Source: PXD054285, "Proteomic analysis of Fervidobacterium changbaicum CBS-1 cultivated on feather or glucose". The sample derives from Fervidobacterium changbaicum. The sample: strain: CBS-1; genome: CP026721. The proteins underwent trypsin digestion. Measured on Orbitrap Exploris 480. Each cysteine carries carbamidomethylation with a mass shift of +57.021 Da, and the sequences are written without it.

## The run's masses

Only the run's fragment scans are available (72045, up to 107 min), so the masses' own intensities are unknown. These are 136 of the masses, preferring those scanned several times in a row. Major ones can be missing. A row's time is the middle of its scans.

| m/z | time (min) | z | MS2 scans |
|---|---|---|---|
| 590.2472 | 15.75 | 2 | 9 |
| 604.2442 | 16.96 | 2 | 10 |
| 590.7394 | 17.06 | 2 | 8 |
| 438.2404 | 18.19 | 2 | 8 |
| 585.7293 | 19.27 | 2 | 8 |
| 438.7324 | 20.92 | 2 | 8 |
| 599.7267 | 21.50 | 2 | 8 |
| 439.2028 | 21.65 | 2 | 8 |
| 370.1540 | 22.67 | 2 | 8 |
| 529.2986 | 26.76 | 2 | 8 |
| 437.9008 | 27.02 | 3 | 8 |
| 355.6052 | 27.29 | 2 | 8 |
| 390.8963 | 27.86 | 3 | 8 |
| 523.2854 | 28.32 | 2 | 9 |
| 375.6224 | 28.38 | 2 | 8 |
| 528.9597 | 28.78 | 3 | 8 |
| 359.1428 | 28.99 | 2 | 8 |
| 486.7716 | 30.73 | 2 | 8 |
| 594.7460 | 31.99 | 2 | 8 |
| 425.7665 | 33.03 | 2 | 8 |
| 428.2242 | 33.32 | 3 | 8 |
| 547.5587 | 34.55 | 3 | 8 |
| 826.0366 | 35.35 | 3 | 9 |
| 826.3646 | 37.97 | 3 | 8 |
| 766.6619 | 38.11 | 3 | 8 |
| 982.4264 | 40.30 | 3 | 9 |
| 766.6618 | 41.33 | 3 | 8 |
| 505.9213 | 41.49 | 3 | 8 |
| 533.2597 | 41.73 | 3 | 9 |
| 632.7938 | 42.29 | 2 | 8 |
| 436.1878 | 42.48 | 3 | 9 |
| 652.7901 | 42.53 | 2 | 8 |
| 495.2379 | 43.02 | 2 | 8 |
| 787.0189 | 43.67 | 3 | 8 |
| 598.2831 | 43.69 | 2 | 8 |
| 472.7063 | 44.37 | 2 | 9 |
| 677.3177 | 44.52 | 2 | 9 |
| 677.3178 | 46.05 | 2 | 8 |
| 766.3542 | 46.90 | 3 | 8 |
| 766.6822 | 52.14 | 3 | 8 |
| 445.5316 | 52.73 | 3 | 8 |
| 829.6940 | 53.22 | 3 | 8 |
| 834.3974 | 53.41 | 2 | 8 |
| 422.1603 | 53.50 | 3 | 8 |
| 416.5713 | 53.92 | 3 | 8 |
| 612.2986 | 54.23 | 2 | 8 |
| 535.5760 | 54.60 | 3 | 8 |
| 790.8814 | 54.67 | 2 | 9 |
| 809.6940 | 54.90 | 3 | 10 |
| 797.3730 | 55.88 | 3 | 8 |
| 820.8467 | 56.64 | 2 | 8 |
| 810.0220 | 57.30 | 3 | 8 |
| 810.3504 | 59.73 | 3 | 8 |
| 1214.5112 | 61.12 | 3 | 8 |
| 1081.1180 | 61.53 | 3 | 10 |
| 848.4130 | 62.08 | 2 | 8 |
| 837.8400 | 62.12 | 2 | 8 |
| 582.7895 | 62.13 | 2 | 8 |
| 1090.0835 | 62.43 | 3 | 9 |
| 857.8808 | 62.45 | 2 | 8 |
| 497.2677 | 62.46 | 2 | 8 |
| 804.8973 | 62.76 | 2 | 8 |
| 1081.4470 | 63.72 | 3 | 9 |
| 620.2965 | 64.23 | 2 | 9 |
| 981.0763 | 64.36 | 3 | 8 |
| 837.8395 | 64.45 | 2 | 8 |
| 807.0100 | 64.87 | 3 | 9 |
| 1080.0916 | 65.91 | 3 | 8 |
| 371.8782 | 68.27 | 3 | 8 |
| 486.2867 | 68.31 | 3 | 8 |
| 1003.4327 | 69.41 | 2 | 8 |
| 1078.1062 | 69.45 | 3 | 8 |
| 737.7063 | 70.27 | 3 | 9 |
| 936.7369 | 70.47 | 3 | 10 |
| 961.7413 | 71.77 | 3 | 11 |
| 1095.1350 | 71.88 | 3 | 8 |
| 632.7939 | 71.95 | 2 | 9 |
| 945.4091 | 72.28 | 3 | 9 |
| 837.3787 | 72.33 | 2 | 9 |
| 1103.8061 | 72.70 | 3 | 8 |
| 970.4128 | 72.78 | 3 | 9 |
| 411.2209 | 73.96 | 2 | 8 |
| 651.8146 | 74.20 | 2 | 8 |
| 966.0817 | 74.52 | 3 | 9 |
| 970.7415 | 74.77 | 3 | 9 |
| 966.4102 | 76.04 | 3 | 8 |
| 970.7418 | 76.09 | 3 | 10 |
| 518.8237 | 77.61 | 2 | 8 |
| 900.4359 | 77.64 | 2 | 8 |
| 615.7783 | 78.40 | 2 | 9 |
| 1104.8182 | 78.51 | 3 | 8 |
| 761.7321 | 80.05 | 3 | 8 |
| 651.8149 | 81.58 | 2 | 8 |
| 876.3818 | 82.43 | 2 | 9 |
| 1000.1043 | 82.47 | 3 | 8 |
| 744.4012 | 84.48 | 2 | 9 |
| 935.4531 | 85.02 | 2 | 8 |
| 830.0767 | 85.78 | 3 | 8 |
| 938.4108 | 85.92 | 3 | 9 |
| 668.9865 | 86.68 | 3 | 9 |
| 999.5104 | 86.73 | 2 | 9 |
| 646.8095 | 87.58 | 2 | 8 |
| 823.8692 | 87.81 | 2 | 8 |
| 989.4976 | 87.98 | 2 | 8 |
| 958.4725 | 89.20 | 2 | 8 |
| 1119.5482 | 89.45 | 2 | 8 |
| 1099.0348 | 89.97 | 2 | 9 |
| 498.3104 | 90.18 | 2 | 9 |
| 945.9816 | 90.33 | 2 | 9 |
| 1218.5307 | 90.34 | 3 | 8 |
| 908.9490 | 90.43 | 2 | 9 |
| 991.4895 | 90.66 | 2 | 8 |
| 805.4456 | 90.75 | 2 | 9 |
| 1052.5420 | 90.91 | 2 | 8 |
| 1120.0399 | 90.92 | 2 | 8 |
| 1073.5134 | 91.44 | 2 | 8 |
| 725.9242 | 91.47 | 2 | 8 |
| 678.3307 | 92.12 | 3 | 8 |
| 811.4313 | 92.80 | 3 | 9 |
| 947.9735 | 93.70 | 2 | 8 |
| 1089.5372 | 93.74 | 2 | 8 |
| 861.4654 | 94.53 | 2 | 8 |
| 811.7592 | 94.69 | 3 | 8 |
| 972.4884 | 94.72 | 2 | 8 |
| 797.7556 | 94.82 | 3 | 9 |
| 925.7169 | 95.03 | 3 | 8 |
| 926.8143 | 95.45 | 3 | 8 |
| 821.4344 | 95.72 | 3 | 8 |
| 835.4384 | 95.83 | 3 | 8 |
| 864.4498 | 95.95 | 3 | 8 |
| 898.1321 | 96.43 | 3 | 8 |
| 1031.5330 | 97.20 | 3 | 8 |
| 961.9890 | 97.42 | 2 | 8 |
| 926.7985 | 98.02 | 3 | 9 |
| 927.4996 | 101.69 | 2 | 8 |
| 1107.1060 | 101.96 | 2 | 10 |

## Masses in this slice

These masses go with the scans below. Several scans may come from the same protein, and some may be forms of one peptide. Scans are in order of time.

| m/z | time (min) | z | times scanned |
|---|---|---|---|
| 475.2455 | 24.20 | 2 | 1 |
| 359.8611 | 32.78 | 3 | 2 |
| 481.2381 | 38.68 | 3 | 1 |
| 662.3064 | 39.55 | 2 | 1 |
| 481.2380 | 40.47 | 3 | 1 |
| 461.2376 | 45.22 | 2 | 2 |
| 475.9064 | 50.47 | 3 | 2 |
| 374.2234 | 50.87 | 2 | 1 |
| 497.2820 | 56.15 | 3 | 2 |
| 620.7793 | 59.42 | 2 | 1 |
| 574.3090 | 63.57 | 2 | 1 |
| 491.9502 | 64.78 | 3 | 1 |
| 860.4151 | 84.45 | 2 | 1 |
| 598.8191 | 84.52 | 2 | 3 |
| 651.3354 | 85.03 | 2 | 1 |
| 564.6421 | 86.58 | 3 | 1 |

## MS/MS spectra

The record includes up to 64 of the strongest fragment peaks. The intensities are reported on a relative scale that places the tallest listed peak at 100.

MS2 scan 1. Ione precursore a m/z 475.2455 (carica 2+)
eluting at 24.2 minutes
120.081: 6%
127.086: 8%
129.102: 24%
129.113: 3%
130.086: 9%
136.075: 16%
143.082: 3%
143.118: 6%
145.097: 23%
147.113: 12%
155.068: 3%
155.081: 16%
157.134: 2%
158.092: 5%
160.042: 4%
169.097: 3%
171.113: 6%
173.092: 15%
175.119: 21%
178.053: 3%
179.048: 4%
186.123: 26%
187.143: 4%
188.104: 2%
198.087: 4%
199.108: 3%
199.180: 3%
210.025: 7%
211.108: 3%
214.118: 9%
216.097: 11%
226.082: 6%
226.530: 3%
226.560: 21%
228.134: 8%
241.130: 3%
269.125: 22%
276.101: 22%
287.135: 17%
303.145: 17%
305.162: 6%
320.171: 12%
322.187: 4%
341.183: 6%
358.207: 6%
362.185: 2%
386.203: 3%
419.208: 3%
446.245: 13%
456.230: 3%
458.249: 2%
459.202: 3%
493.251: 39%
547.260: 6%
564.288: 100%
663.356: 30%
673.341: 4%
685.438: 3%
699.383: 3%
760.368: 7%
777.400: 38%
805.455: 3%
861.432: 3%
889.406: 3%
Match: ATNVAGNFR
Probability correct: 0.99
Source protein: Type II secretion system protein (CBS1_05535, A0ABX5QS21)
Matched peaks:
175.119 y1
322.187 y2
493.251 y4
564.288 y5
663.356 y6
777.400 y7
173.092 b2
287.135 b3
386.203 b4
158.092 y1-NH3
305.162 y2-NH3
419.208 y3-NH3
547.260 y5-NH3
760.368 y7-NH3
155.081 b2-H2O
269.125 b3-H2O
145.097 a2
358.207 a4
143.118 int VA-CO
171.113 int VA
186.123 int NV-CO
188.104 int TN-CO
198.087 int TN-H2O
214.118 int NV
216.097 int TN
228.134 int VAG
120.081 immonium F
129.113 immonium R

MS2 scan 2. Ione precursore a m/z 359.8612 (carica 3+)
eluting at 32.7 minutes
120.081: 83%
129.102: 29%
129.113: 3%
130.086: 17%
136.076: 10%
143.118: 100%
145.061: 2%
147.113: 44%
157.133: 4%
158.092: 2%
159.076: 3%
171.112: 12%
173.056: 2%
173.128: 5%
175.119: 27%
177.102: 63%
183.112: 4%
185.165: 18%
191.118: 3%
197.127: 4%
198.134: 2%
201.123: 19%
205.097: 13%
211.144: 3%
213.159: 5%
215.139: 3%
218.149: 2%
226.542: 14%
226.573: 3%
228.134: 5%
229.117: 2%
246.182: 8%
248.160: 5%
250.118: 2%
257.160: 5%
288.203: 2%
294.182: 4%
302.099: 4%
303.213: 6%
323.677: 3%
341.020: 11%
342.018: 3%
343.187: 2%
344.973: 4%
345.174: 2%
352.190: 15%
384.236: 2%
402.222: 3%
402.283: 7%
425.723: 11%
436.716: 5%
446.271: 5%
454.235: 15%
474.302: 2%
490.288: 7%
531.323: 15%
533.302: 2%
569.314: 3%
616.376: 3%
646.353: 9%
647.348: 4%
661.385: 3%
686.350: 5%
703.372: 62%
Match: GIGFGDEVKR
Probability correct: 0.99
Source protein: Glutamyl-tRNA(Gln) amidotransferase subunit A (gatA, A0ABX5QSR1)
Matched peaks:
175.119 y1
303.213 y2
402.283 y3
531.323 y4
646.353 y5
323.677 y5++
703.372 y6
352.190 y6++
425.723 y7++
454.235 y8++
171.112 b2
228.134 b3
158.092 y1-NH3
257.160 y4-H2O++
686.350 y6-NH3
343.187 y6-H2O++
143.118 a2
145.061 int GD-CO
173.056 int GD
177.102 int GF-CO
201.123 int EV-CO
205.097 int GF
229.117 int EV
302.099 int GDE
120.081 immonium F
129.113 immonium R

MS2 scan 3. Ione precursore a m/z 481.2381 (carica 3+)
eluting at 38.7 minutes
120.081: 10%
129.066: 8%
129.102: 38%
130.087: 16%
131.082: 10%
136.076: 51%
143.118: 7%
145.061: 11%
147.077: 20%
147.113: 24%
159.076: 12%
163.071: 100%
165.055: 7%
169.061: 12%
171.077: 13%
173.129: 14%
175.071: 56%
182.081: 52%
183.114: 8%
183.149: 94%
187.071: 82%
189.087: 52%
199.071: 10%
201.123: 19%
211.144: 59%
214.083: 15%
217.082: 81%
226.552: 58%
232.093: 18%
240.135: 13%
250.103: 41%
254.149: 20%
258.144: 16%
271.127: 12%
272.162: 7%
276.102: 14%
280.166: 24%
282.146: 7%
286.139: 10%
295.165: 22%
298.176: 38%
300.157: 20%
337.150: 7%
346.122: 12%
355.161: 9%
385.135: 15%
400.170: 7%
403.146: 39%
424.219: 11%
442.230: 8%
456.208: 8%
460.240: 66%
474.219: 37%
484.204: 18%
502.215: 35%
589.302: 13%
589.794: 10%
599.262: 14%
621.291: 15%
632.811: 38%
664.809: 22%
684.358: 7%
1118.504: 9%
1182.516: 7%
Match: ISAEGLREM[+15.9949]YEK
Probability correct: 0.90
Source protein: Glutamyl-tRNA(Gln) amidotransferase subunit A (gatA, A0ABX5QSR1)
Matched peaks:
147.113 y1
621.291 y10++
664.809 y11++
201.123 b2
272.162 b3
129.102 y1-H2O
130.087 y1-NH3
258.144 y2-H2O
632.811 y11-CH4SO++
183.114 b2-H2O
254.149 b3-H2O
173.129 a2
136.076 immonium Y

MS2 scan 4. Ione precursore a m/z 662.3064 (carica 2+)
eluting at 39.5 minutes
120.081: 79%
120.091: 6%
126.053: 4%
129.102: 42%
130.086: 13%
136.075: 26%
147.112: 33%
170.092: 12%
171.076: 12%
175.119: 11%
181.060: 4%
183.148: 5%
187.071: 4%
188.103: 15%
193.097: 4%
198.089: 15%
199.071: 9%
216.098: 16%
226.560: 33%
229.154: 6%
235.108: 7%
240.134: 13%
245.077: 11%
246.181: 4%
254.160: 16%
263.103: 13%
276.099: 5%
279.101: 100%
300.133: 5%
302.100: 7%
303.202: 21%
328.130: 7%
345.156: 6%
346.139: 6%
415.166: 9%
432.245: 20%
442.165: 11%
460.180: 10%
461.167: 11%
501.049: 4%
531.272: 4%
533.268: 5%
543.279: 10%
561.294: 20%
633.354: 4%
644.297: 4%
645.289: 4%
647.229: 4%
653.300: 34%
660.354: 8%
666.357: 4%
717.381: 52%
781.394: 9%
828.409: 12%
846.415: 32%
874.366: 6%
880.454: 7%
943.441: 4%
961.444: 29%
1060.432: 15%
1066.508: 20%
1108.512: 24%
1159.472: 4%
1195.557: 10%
Match: QSFDEGVEEGVK
Probability correct: 0.99
Source protein: Glutamyl-tRNA(Gln) amidotransferase subunit A (gatA, A0ABX5QSR1)
Matched peaks:
147.112 y1
246.181 y2
303.202 y3
432.245 y4
561.294 y5
660.354 y6
717.381 y7
846.415 y8
961.444 y9
1108.512 y10
1195.557 y11
216.098 b2
129.102 y1-H2O
130.086 y1-NH3
229.154 y2-NH3
543.279 y5-H2O
828.409 y8-H2O
943.441 y9-H2O
198.089 b2-H2O
199.071 b2-NH3
345.156 b3-H2O
346.139 b3-NH3
460.180 b4-H2O
461.167 b4-NH3
647.229 b6-NH3
874.366 b8-H2O
1060.432 b10-H2O
1159.472 b11-H2O
188.103 a2
653.300 parent-H2O++
187.071 int EG
235.108 int SF
245.077 int DE
263.103 int FD
302.100 int DEG
120.081 immonium F

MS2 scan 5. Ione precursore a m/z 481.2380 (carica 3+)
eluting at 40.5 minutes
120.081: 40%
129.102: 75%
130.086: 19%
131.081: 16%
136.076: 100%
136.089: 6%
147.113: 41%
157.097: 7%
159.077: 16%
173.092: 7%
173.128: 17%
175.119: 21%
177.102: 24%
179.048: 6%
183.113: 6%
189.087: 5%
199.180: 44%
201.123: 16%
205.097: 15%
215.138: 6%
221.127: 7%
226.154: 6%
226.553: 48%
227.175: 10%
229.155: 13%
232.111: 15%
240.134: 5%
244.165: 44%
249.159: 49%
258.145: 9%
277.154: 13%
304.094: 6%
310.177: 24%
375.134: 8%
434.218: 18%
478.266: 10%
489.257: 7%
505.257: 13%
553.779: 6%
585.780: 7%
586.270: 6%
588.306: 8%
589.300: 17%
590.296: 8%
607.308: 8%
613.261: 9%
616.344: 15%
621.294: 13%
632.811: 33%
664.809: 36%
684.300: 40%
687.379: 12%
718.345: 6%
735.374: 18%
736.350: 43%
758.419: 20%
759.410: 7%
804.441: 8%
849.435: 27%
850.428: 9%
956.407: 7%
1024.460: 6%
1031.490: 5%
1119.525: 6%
Same precursor as scan 3, but 2 min later. Recurring here: scan 3's b2, y1, y10++ and y11++.
Match: ISAEGLREM[+15.9949]YEK
Probability correct: 0.90
Source protein: Glutamyl-tRNA(Gln) amidotransferase subunit A (gatA, A0ABX5QSR1)
Matched peaks:
147.113 y1
585.780 y9++
621.294 y10++
664.809 y11++
201.123 b2
129.102 y1-H2O
130.086 y1-NH3
258.145 y2-H2O
553.779 y9-CH4SO++
632.811 y11-CH4SO++
183.113 b2-H2O
173.128 a2
244.165 a3
136.076 immonium Y
Probably co-isolated: ILEEYAPK, 2+, precursor 481.76. Ions: b2 227.175, y4 478.266, y5 607.308, y6 736.350, y7 849.435

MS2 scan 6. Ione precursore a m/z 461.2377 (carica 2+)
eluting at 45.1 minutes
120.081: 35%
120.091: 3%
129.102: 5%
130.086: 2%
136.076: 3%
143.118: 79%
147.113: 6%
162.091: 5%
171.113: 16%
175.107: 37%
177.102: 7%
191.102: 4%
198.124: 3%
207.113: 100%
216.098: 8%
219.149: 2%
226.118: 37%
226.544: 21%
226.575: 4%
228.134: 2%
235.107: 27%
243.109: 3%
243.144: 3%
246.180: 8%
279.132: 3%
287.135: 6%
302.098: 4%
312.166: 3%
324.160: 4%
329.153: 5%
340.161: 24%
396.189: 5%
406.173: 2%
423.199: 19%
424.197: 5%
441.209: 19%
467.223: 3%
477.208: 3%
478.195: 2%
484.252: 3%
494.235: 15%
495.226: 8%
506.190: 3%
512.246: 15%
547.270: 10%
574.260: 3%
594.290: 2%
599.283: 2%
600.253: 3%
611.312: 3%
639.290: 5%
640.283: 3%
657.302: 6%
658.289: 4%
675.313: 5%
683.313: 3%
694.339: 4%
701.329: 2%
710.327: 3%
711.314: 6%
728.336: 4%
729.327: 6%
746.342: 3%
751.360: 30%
Compared with scan 2, the neutral mass is about 156.10 Da lighter. Shared peaks include that scan's b2 and b3. Shifted by that mass: scan 2's y2 to 147.113 (y1 here), y3 to 246.180 (y2 here), y6 to 547.270 (y5 here).
Match: GIGFGDEVK
Probability correct: 0.99
Source protein: Glutamyl-tRNA(Gln) amidotransferase subunit A (gatA, A0ABX5QSR1)
Matched peaks:
147.113 y1
246.180 y2
547.270 y5
694.339 y6
751.360 y7
171.113 b2
228.134 b3
129.102 y1-H2O
130.086 y1-NH3
143.118 a2
302.098 int GDE
120.081 immonium F

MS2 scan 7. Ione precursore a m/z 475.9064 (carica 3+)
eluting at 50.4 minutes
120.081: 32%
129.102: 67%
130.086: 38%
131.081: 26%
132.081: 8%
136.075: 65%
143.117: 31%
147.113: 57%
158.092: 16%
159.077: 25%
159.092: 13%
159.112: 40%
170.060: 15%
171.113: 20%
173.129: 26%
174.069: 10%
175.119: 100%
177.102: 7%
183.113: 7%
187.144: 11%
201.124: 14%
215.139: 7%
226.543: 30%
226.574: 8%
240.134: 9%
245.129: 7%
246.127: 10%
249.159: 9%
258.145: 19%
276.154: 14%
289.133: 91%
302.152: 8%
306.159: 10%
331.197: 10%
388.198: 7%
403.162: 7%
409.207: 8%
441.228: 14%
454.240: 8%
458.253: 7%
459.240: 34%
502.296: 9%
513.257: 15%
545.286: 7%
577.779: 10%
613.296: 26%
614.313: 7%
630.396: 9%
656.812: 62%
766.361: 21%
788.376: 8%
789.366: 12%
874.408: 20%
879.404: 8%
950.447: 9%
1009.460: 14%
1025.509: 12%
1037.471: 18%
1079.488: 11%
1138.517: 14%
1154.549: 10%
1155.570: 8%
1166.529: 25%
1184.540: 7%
Compared with scan 5, the neutral mass is about 15.99 Da lighter. Shared peaks include scan 5's b2 and y1. Moved by the same mass, divided by the ion's charge: that scan's y9++ to 577.779, y10++ to 613.296, y11++ to 656.812.
Match: ISAEGLREMYEK
Probability correct: 0.99
Source protein: Glutamyl-tRNA(Gln) amidotransferase subunit A (gatA, A0ABX5QSR1)
Matched peaks:
147.113 y1
276.154 y2
1025.509 y8
513.257 y8++
1154.549 y9
577.779 y9++
613.296 y10++
656.812 y11++
201.124 b2
129.102 y1-H2O
130.086 y1-NH3
258.145 y2-H2O
183.113 b2-H2O
173.129 a2
136.075 immonium Y

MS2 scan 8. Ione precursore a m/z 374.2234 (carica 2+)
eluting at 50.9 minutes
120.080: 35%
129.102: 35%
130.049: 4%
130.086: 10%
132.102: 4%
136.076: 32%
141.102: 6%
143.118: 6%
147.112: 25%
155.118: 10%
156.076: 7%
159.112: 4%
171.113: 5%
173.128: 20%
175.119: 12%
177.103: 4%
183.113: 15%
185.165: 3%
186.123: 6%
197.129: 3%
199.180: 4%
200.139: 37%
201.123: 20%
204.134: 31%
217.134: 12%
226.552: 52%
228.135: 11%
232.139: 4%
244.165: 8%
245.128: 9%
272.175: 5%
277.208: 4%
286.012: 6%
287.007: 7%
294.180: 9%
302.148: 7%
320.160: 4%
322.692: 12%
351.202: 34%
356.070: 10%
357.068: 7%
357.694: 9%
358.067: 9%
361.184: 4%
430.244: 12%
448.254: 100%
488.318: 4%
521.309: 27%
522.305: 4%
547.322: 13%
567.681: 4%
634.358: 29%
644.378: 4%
Match: ISVPFGK
Probability correct: 0.99
Source protein: Glutamyl-tRNA(Gln) amidotransferase subunit A (gatA, A0ABX5QSR1)
Matched peaks:
147.112 y1
204.134 y2
351.202 y3
448.254 y4
547.322 y5
634.358 y6
201.123 b2
129.102 y1-H2O
130.086 y1-NH3
186.123 y2-H2O
430.244 y4-H2O
183.113 b2-H2O
173.128 a2
197.129 int VP
217.134 int PF-CO
245.128 int PF
302.148 int PFG
120.080 immonium F

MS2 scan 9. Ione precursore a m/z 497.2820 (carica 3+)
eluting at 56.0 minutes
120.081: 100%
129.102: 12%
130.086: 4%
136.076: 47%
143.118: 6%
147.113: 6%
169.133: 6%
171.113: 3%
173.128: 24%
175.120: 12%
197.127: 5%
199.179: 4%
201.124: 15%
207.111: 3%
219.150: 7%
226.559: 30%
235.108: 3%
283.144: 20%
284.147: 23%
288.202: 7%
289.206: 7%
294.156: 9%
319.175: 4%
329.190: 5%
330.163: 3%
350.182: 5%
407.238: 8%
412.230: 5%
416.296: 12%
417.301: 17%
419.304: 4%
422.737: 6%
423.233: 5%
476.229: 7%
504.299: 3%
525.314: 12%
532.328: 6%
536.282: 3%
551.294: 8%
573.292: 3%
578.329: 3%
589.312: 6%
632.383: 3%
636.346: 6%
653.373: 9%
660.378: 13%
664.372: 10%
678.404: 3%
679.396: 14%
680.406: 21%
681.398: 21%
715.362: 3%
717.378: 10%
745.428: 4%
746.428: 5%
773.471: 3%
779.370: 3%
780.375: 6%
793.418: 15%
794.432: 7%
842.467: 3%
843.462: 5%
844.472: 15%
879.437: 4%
Match: VGHLPVGIQIM[+15.9949]GPR
Probability correct: 0.90
Source protein: Glutamyl-tRNA(Gln) amidotransferase subunit A (gatA, A0ABX5QSR1)
Matched peaks:
175.120 y1
329.190 y3
476.229 y4
589.312 y5
717.378 y6
294.156 b3
407.238 b4
504.299 b5
660.378 b7
773.471 b8
412.230 y4-CH4SO
525.314 y5-CH4SO
653.373 y6-CH4SO
129.102 a2
632.383 a7

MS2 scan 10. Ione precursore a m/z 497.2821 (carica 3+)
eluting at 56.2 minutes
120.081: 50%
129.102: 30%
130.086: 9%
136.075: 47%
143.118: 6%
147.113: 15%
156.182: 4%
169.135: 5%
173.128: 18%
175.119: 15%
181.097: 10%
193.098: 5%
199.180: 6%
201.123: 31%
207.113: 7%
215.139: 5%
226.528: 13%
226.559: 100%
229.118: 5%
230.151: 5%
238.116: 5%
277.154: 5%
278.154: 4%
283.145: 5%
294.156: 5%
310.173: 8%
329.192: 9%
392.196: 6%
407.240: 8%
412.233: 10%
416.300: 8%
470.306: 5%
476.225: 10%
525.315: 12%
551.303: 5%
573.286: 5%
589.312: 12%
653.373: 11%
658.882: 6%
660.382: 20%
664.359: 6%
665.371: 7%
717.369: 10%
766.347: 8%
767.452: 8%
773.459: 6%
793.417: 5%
The same precursor as scan 9 and at about the same time. Recurring here: scan 9's b4, b7, b8, y1, y3, y4, y5 and y6.
Match: VGHLPVGIQIM[+15.9949]GPR
Probability correct: 0.99
Source protein: Glutamyl-tRNA(Gln) amidotransferase subunit A (gatA, A0ABX5QSR1)
Matched peaks:
175.119 y1
329.192 y3
476.225 y4
589.312 y5
717.369 y6
294.156 b3
407.240 b4
660.382 b7
773.459 b8
412.233 y4-CH4SO
525.315 y5-CH4SO
653.373 y6-CH4SO
129.102 a2

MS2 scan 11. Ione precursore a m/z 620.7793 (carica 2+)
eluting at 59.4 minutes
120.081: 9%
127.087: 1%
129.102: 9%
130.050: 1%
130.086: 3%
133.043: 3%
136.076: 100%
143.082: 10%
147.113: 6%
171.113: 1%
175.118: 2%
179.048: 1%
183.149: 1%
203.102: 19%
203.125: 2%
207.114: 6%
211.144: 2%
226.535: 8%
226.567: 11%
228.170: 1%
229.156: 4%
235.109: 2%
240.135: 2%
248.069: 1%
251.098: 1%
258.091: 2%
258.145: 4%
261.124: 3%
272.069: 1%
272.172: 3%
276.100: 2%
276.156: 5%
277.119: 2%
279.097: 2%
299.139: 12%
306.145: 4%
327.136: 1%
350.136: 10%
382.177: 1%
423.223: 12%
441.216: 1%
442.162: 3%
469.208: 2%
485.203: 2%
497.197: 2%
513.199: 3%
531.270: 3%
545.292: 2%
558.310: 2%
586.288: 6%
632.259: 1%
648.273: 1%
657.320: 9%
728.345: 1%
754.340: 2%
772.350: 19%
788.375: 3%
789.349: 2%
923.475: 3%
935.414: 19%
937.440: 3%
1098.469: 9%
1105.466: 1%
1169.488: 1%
Match: AAYYDAYFEK
Probability correct: 0.99
Source protein: Glutamyl-tRNA(Gln) amidotransferase subunit A (gatA, A0ABX5QSR1)
Matched peaks:
147.113 y1
276.156 y2
423.223 y3
586.288 y4
657.320 y5
772.350 y6
935.414 y7
1098.469 y8
143.082 b2
306.145 b3
469.208 b4
129.102 y1-H2O
130.086 y1-NH3
258.145 y2-H2O
754.340 y6-H2O
441.216 a4
207.114 int AY-CO
235.109 int AY
277.119 int FE
279.097 int YD
299.139 int YY-CO
327.136 int YY
350.136 int YDA
382.177 int AYF
442.162 int YYD
513.199 int AYYD
120.081 immonium F
136.076 immonium Y

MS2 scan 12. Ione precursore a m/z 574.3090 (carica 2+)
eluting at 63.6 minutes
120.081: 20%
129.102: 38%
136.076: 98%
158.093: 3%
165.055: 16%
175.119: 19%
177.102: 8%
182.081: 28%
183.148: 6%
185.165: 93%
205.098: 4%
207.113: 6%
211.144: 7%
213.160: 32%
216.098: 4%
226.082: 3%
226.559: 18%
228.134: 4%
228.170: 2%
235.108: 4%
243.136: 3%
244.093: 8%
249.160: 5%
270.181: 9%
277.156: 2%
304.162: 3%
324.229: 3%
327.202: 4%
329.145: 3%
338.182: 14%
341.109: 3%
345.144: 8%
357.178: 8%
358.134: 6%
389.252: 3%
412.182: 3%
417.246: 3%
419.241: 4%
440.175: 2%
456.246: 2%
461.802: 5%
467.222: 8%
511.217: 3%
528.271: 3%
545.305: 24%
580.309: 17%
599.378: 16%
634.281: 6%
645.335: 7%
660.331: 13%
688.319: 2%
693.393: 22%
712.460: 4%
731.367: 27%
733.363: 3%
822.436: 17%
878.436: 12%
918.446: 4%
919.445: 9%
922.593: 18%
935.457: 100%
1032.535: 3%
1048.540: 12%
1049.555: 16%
Match: VLGFADQIER
Probability correct: 0.99
Source protein: Glutamyl-tRNA(Gln) amidotransferase subunit A (gatA, A0ABX5QSR1)
Matched peaks:
175.119 y1
304.162 y2
545.305 y4
660.331 y5
878.436 y7
935.457 y8
1048.540 y9
213.160 b2
270.181 b3
417.246 b4
731.367 b7
158.093 y1-NH3
357.178 y6-H2O++
185.165 a2
389.252 a4
177.102 int GF-CO
205.098 int GF
216.098 int DQ-CO
243.136 int IE
244.093 int DQ
120.081 immonium F

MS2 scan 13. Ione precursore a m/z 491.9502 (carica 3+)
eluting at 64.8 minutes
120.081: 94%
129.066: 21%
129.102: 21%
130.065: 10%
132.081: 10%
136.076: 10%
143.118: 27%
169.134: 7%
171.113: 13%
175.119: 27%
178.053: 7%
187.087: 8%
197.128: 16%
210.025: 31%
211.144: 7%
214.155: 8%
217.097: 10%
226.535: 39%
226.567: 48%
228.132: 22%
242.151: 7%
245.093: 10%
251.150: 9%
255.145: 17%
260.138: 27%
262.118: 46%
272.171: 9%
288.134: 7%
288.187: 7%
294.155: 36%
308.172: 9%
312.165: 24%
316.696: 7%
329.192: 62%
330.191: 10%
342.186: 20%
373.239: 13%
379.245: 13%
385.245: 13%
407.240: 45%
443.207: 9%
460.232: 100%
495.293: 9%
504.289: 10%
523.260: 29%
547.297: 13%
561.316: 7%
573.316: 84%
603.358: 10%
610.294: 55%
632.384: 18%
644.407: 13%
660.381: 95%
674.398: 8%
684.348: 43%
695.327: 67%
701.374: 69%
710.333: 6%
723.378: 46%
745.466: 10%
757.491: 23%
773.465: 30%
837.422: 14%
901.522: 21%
Compared with scan 9, the neutral mass is about 16.00 Da lighter. The peaks in common include scan 9's b3, b4, b5, b7, b8, y1 and y3. Moved by the same mass: that scan's y4 to 460.232, y5 to 573.316, y6 to 701.374.
Match: VGHLPVGIQIMGPR
Probability correct: 0.99
Source protein: Glutamyl-tRNA(Gln) amidotransferase subunit A (gatA, A0ABX5QSR1)
Matched peaks:
175.119 y1
272.171 y2
329.192 y3
460.232 y4
573.316 y5
701.374 y6
294.155 b3
407.240 b4
504.289 b5
603.358 b6
660.381 b7
773.465 b8
901.522 b9
255.145 y2-NH3
312.165 y3-NH3
443.207 y4-NH3
684.348 y6-NH3
129.102 a2
379.245 a4
632.384 a7
745.466 a8
143.118 int GI-CO
169.134 int PV-CO
171.113 int GI
197.128 int PV
211.144 int LP
214.155 int IQ-CO
242.151 int IQ
251.150 int HL
308.172 int GHL
495.293 int PVGIQ

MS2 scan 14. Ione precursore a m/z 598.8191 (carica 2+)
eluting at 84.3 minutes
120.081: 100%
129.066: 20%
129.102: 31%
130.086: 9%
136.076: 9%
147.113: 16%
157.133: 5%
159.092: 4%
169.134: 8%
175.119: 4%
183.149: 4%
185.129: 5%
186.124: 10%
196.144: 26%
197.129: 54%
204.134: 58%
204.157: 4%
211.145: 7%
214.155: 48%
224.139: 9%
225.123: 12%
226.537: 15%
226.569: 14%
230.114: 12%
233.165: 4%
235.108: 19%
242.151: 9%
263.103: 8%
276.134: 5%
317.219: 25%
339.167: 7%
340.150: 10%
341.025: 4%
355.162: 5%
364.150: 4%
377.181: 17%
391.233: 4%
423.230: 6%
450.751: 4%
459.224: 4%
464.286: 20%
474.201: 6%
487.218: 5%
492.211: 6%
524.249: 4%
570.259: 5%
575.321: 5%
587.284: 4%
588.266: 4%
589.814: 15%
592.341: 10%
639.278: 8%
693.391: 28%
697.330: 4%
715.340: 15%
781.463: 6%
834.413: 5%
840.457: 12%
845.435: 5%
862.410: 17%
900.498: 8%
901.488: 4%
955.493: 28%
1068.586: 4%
Match: QIDFTQFIGK
Probability correct: 0.99
Source protein: Glutamyl-tRNA(Gln) amidotransferase subunit A (gatA, A0ABX5QSR1)
Matched peaks:
147.113 y1
204.134 y2
317.219 y3
464.286 y4
592.341 y5
693.391 y6
840.457 y7
955.493 y8
1068.586 y9
242.151 b2
129.102 y1-H2O
130.086 y1-NH3
186.124 y2-H2O
575.321 y5-NH3
224.139 b2-H2O
225.123 b2-NH3
339.167 b3-H2O
340.150 b3-NH3
487.218 b4-NH3
587.284 b5-H2O
588.266 b5-NH3
715.340 b6-H2O
862.410 b7-H2O
214.155 a2
589.814 parent-H2O++
230.114 int TQ
235.108 int DF-CO
263.103 int DF
276.134 int QF
364.150 int DFT
377.181 int FTQ
492.211 int DFTQ
524.249 int FTQF
120.081 immonium F

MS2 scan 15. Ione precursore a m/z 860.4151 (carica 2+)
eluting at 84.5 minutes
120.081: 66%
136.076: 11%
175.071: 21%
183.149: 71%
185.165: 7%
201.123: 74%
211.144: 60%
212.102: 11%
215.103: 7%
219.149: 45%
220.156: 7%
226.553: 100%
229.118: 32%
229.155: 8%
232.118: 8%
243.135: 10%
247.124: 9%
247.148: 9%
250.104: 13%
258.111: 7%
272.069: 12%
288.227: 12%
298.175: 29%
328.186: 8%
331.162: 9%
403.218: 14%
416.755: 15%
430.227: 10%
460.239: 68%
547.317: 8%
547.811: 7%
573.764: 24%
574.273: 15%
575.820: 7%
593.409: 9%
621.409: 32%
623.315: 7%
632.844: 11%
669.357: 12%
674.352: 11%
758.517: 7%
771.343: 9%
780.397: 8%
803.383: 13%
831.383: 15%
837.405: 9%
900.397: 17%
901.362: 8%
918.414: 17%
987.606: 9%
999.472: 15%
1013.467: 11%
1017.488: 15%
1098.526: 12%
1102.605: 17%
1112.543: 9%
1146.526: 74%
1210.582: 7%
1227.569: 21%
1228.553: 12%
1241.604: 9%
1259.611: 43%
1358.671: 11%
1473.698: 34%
Match: FVENFGHSVELVDID
Probability correct: 0.99
Source protein: Glutamyl-tRNA(Gln) amidotransferase subunit A (gatA, A0ABX5QSR1)
Matched peaks:
247.148 b2
831.383 b7
918.414 b8
1017.488 b9
1146.526 b10
573.764 b10++
1259.611 b11
1358.671 b12
1473.698 b13
229.118 y2-H2O
900.397 b8-H2O
999.472 b9-H2O
1241.604 b11-H2O
219.149 a2
803.383 a7
328.186 int LVD
120.081 immonium F

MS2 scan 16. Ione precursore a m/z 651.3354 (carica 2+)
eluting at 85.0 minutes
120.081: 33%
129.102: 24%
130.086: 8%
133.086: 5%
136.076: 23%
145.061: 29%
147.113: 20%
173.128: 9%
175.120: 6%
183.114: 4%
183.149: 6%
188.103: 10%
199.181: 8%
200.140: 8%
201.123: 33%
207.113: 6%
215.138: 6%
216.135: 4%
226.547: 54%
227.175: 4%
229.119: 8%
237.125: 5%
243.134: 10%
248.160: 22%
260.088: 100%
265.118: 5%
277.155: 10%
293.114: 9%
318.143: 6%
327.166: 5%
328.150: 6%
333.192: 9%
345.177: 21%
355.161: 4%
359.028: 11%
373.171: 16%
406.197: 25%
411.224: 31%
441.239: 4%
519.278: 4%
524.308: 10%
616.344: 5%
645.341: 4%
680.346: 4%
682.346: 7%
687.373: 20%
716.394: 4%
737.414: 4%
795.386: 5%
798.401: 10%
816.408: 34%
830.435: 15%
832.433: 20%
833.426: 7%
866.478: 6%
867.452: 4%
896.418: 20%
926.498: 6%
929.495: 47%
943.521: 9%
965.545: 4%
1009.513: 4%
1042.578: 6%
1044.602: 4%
Match: SGDILEYLYTK
Probability correct: 0.99
Source protein: Type II secretion system protein (CBS1_05535, A0ABX5QS21)
Matched peaks:
147.113 y1
248.160 y2
411.224 y3
524.308 y4
687.373 y5
816.408 y6
929.495 y7
1042.578 y8
145.061 b2
260.088 b3
373.171 b4
129.102 y1-H2O
130.086 y1-NH3
798.401 y6-H2O
355.161 b4-H2O
345.177 a4
199.181 int IL-CO
201.123 int DI-CO
215.138 int LE-CO
227.175 int IL
229.119 int DI
237.125 int YT-CO
243.134 int LE
265.118 int YT
277.155 int YL
293.114 int EY
406.197 int LEY
519.278 int ILEY
136.076 immonium Y

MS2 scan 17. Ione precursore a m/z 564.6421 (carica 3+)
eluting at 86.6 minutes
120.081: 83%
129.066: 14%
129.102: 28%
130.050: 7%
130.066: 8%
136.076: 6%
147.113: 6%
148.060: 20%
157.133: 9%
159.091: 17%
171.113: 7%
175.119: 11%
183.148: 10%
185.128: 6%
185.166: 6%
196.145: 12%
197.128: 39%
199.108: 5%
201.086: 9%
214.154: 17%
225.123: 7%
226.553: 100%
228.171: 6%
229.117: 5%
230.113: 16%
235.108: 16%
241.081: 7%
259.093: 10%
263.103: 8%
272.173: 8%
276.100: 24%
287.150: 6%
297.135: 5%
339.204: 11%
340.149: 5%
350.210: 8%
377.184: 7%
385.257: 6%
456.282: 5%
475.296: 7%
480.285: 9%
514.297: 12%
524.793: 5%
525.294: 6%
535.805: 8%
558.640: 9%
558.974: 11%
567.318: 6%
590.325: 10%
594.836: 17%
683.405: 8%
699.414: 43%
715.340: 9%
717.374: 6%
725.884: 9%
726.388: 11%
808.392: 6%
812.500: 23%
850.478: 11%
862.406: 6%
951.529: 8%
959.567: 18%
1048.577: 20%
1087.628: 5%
Compared with scan 14, the neutral mass is about 495.28 Da heavier. Shifted by that mass: that scan's y2 to 699.414 (y6 here), y3 to 812.500 (y7 here), y4 to 959.567 (y8 here), y5 to 1087.628 (y9 here).
Match: QIDFTQFIGKELPR
Probability correct: 0.99
Source protein: Glutamyl-tRNA(Gln) amidotransferase subunit A (gatA, A0ABX5QSR1)
Matched peaks:
175.119 y1
272.173 y2
385.257 y3
514.297 y4
699.414 y6
350.210 y6++
812.500 y7
959.567 y8
480.285 y8++
1087.628 y9
594.836 y10++
725.884 y12++
535.805 y9-NH3++
717.374 y12-NH3++
225.123 b2-NH3
340.149 b3-NH3
715.340 b6-H2O
862.406 b7-H2O
214.154 a2
558.640 parent-H2O+++
558.974 parent-NH3+++
377.184 int FTQ
120.081 immonium F
726.388 y12++ iso1

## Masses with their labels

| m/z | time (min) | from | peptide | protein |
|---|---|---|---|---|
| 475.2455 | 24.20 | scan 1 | ATNVAGNFR | Type II secretion system protein (A0ABX5QS21) |
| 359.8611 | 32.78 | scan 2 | GIGFGDEVKR | gatA |
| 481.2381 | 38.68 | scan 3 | ISAEGLREM[+15.9949]YEK | gatA |
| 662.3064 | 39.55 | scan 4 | QSFDEGVEEGVK | gatA |
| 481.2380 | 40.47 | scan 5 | ISAEGLREM[+15.9949]YEK | gatA |
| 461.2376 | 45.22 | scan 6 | GIGFGDEVK | gatA |
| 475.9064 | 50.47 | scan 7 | ISAEGLREMYEK | gatA |
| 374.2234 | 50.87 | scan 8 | ISVPFGK | gatA |
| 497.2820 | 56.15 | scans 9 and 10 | VGHLPVGIQIM[+15.9949]GPR | gatA |
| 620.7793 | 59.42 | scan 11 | AAYYDAYFEK | gatA |
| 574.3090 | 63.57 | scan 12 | VLGFADQIER | gatA |
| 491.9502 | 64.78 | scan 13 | VGHLPVGIQIMGPR | gatA |
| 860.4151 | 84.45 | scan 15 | FVENFGHSVELVDID | gatA |
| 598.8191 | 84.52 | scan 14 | QIDFTQFIGK | gatA |
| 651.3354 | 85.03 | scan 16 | SGDILEYLYTK | Type II secretion system protein (A0ABX5QS21) |
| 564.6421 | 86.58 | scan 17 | QIDFTQFIGKELPR | gatA |

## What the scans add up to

- Scans 1 and 16: 2 peptides of Type II secretion system protein (CBS1_05535, A0ABX5QS21). These scans cover residues 37-45 and 64-74 of its 131 residues.
- Scans 2, 3, 4, 5, 6, 7, 8, 9, 10, 11, 12, 13, 14, 15 and 17: 11 peptides of Glutamyl-tRNA(Gln) amidotransferase subunit A (gatA, A0ABX5QSR1). These scans cover residues 229-242, 250-261, 270-284, 317-328, 331-340, 351-360, 421-441 and 447-456 of its 461 residues.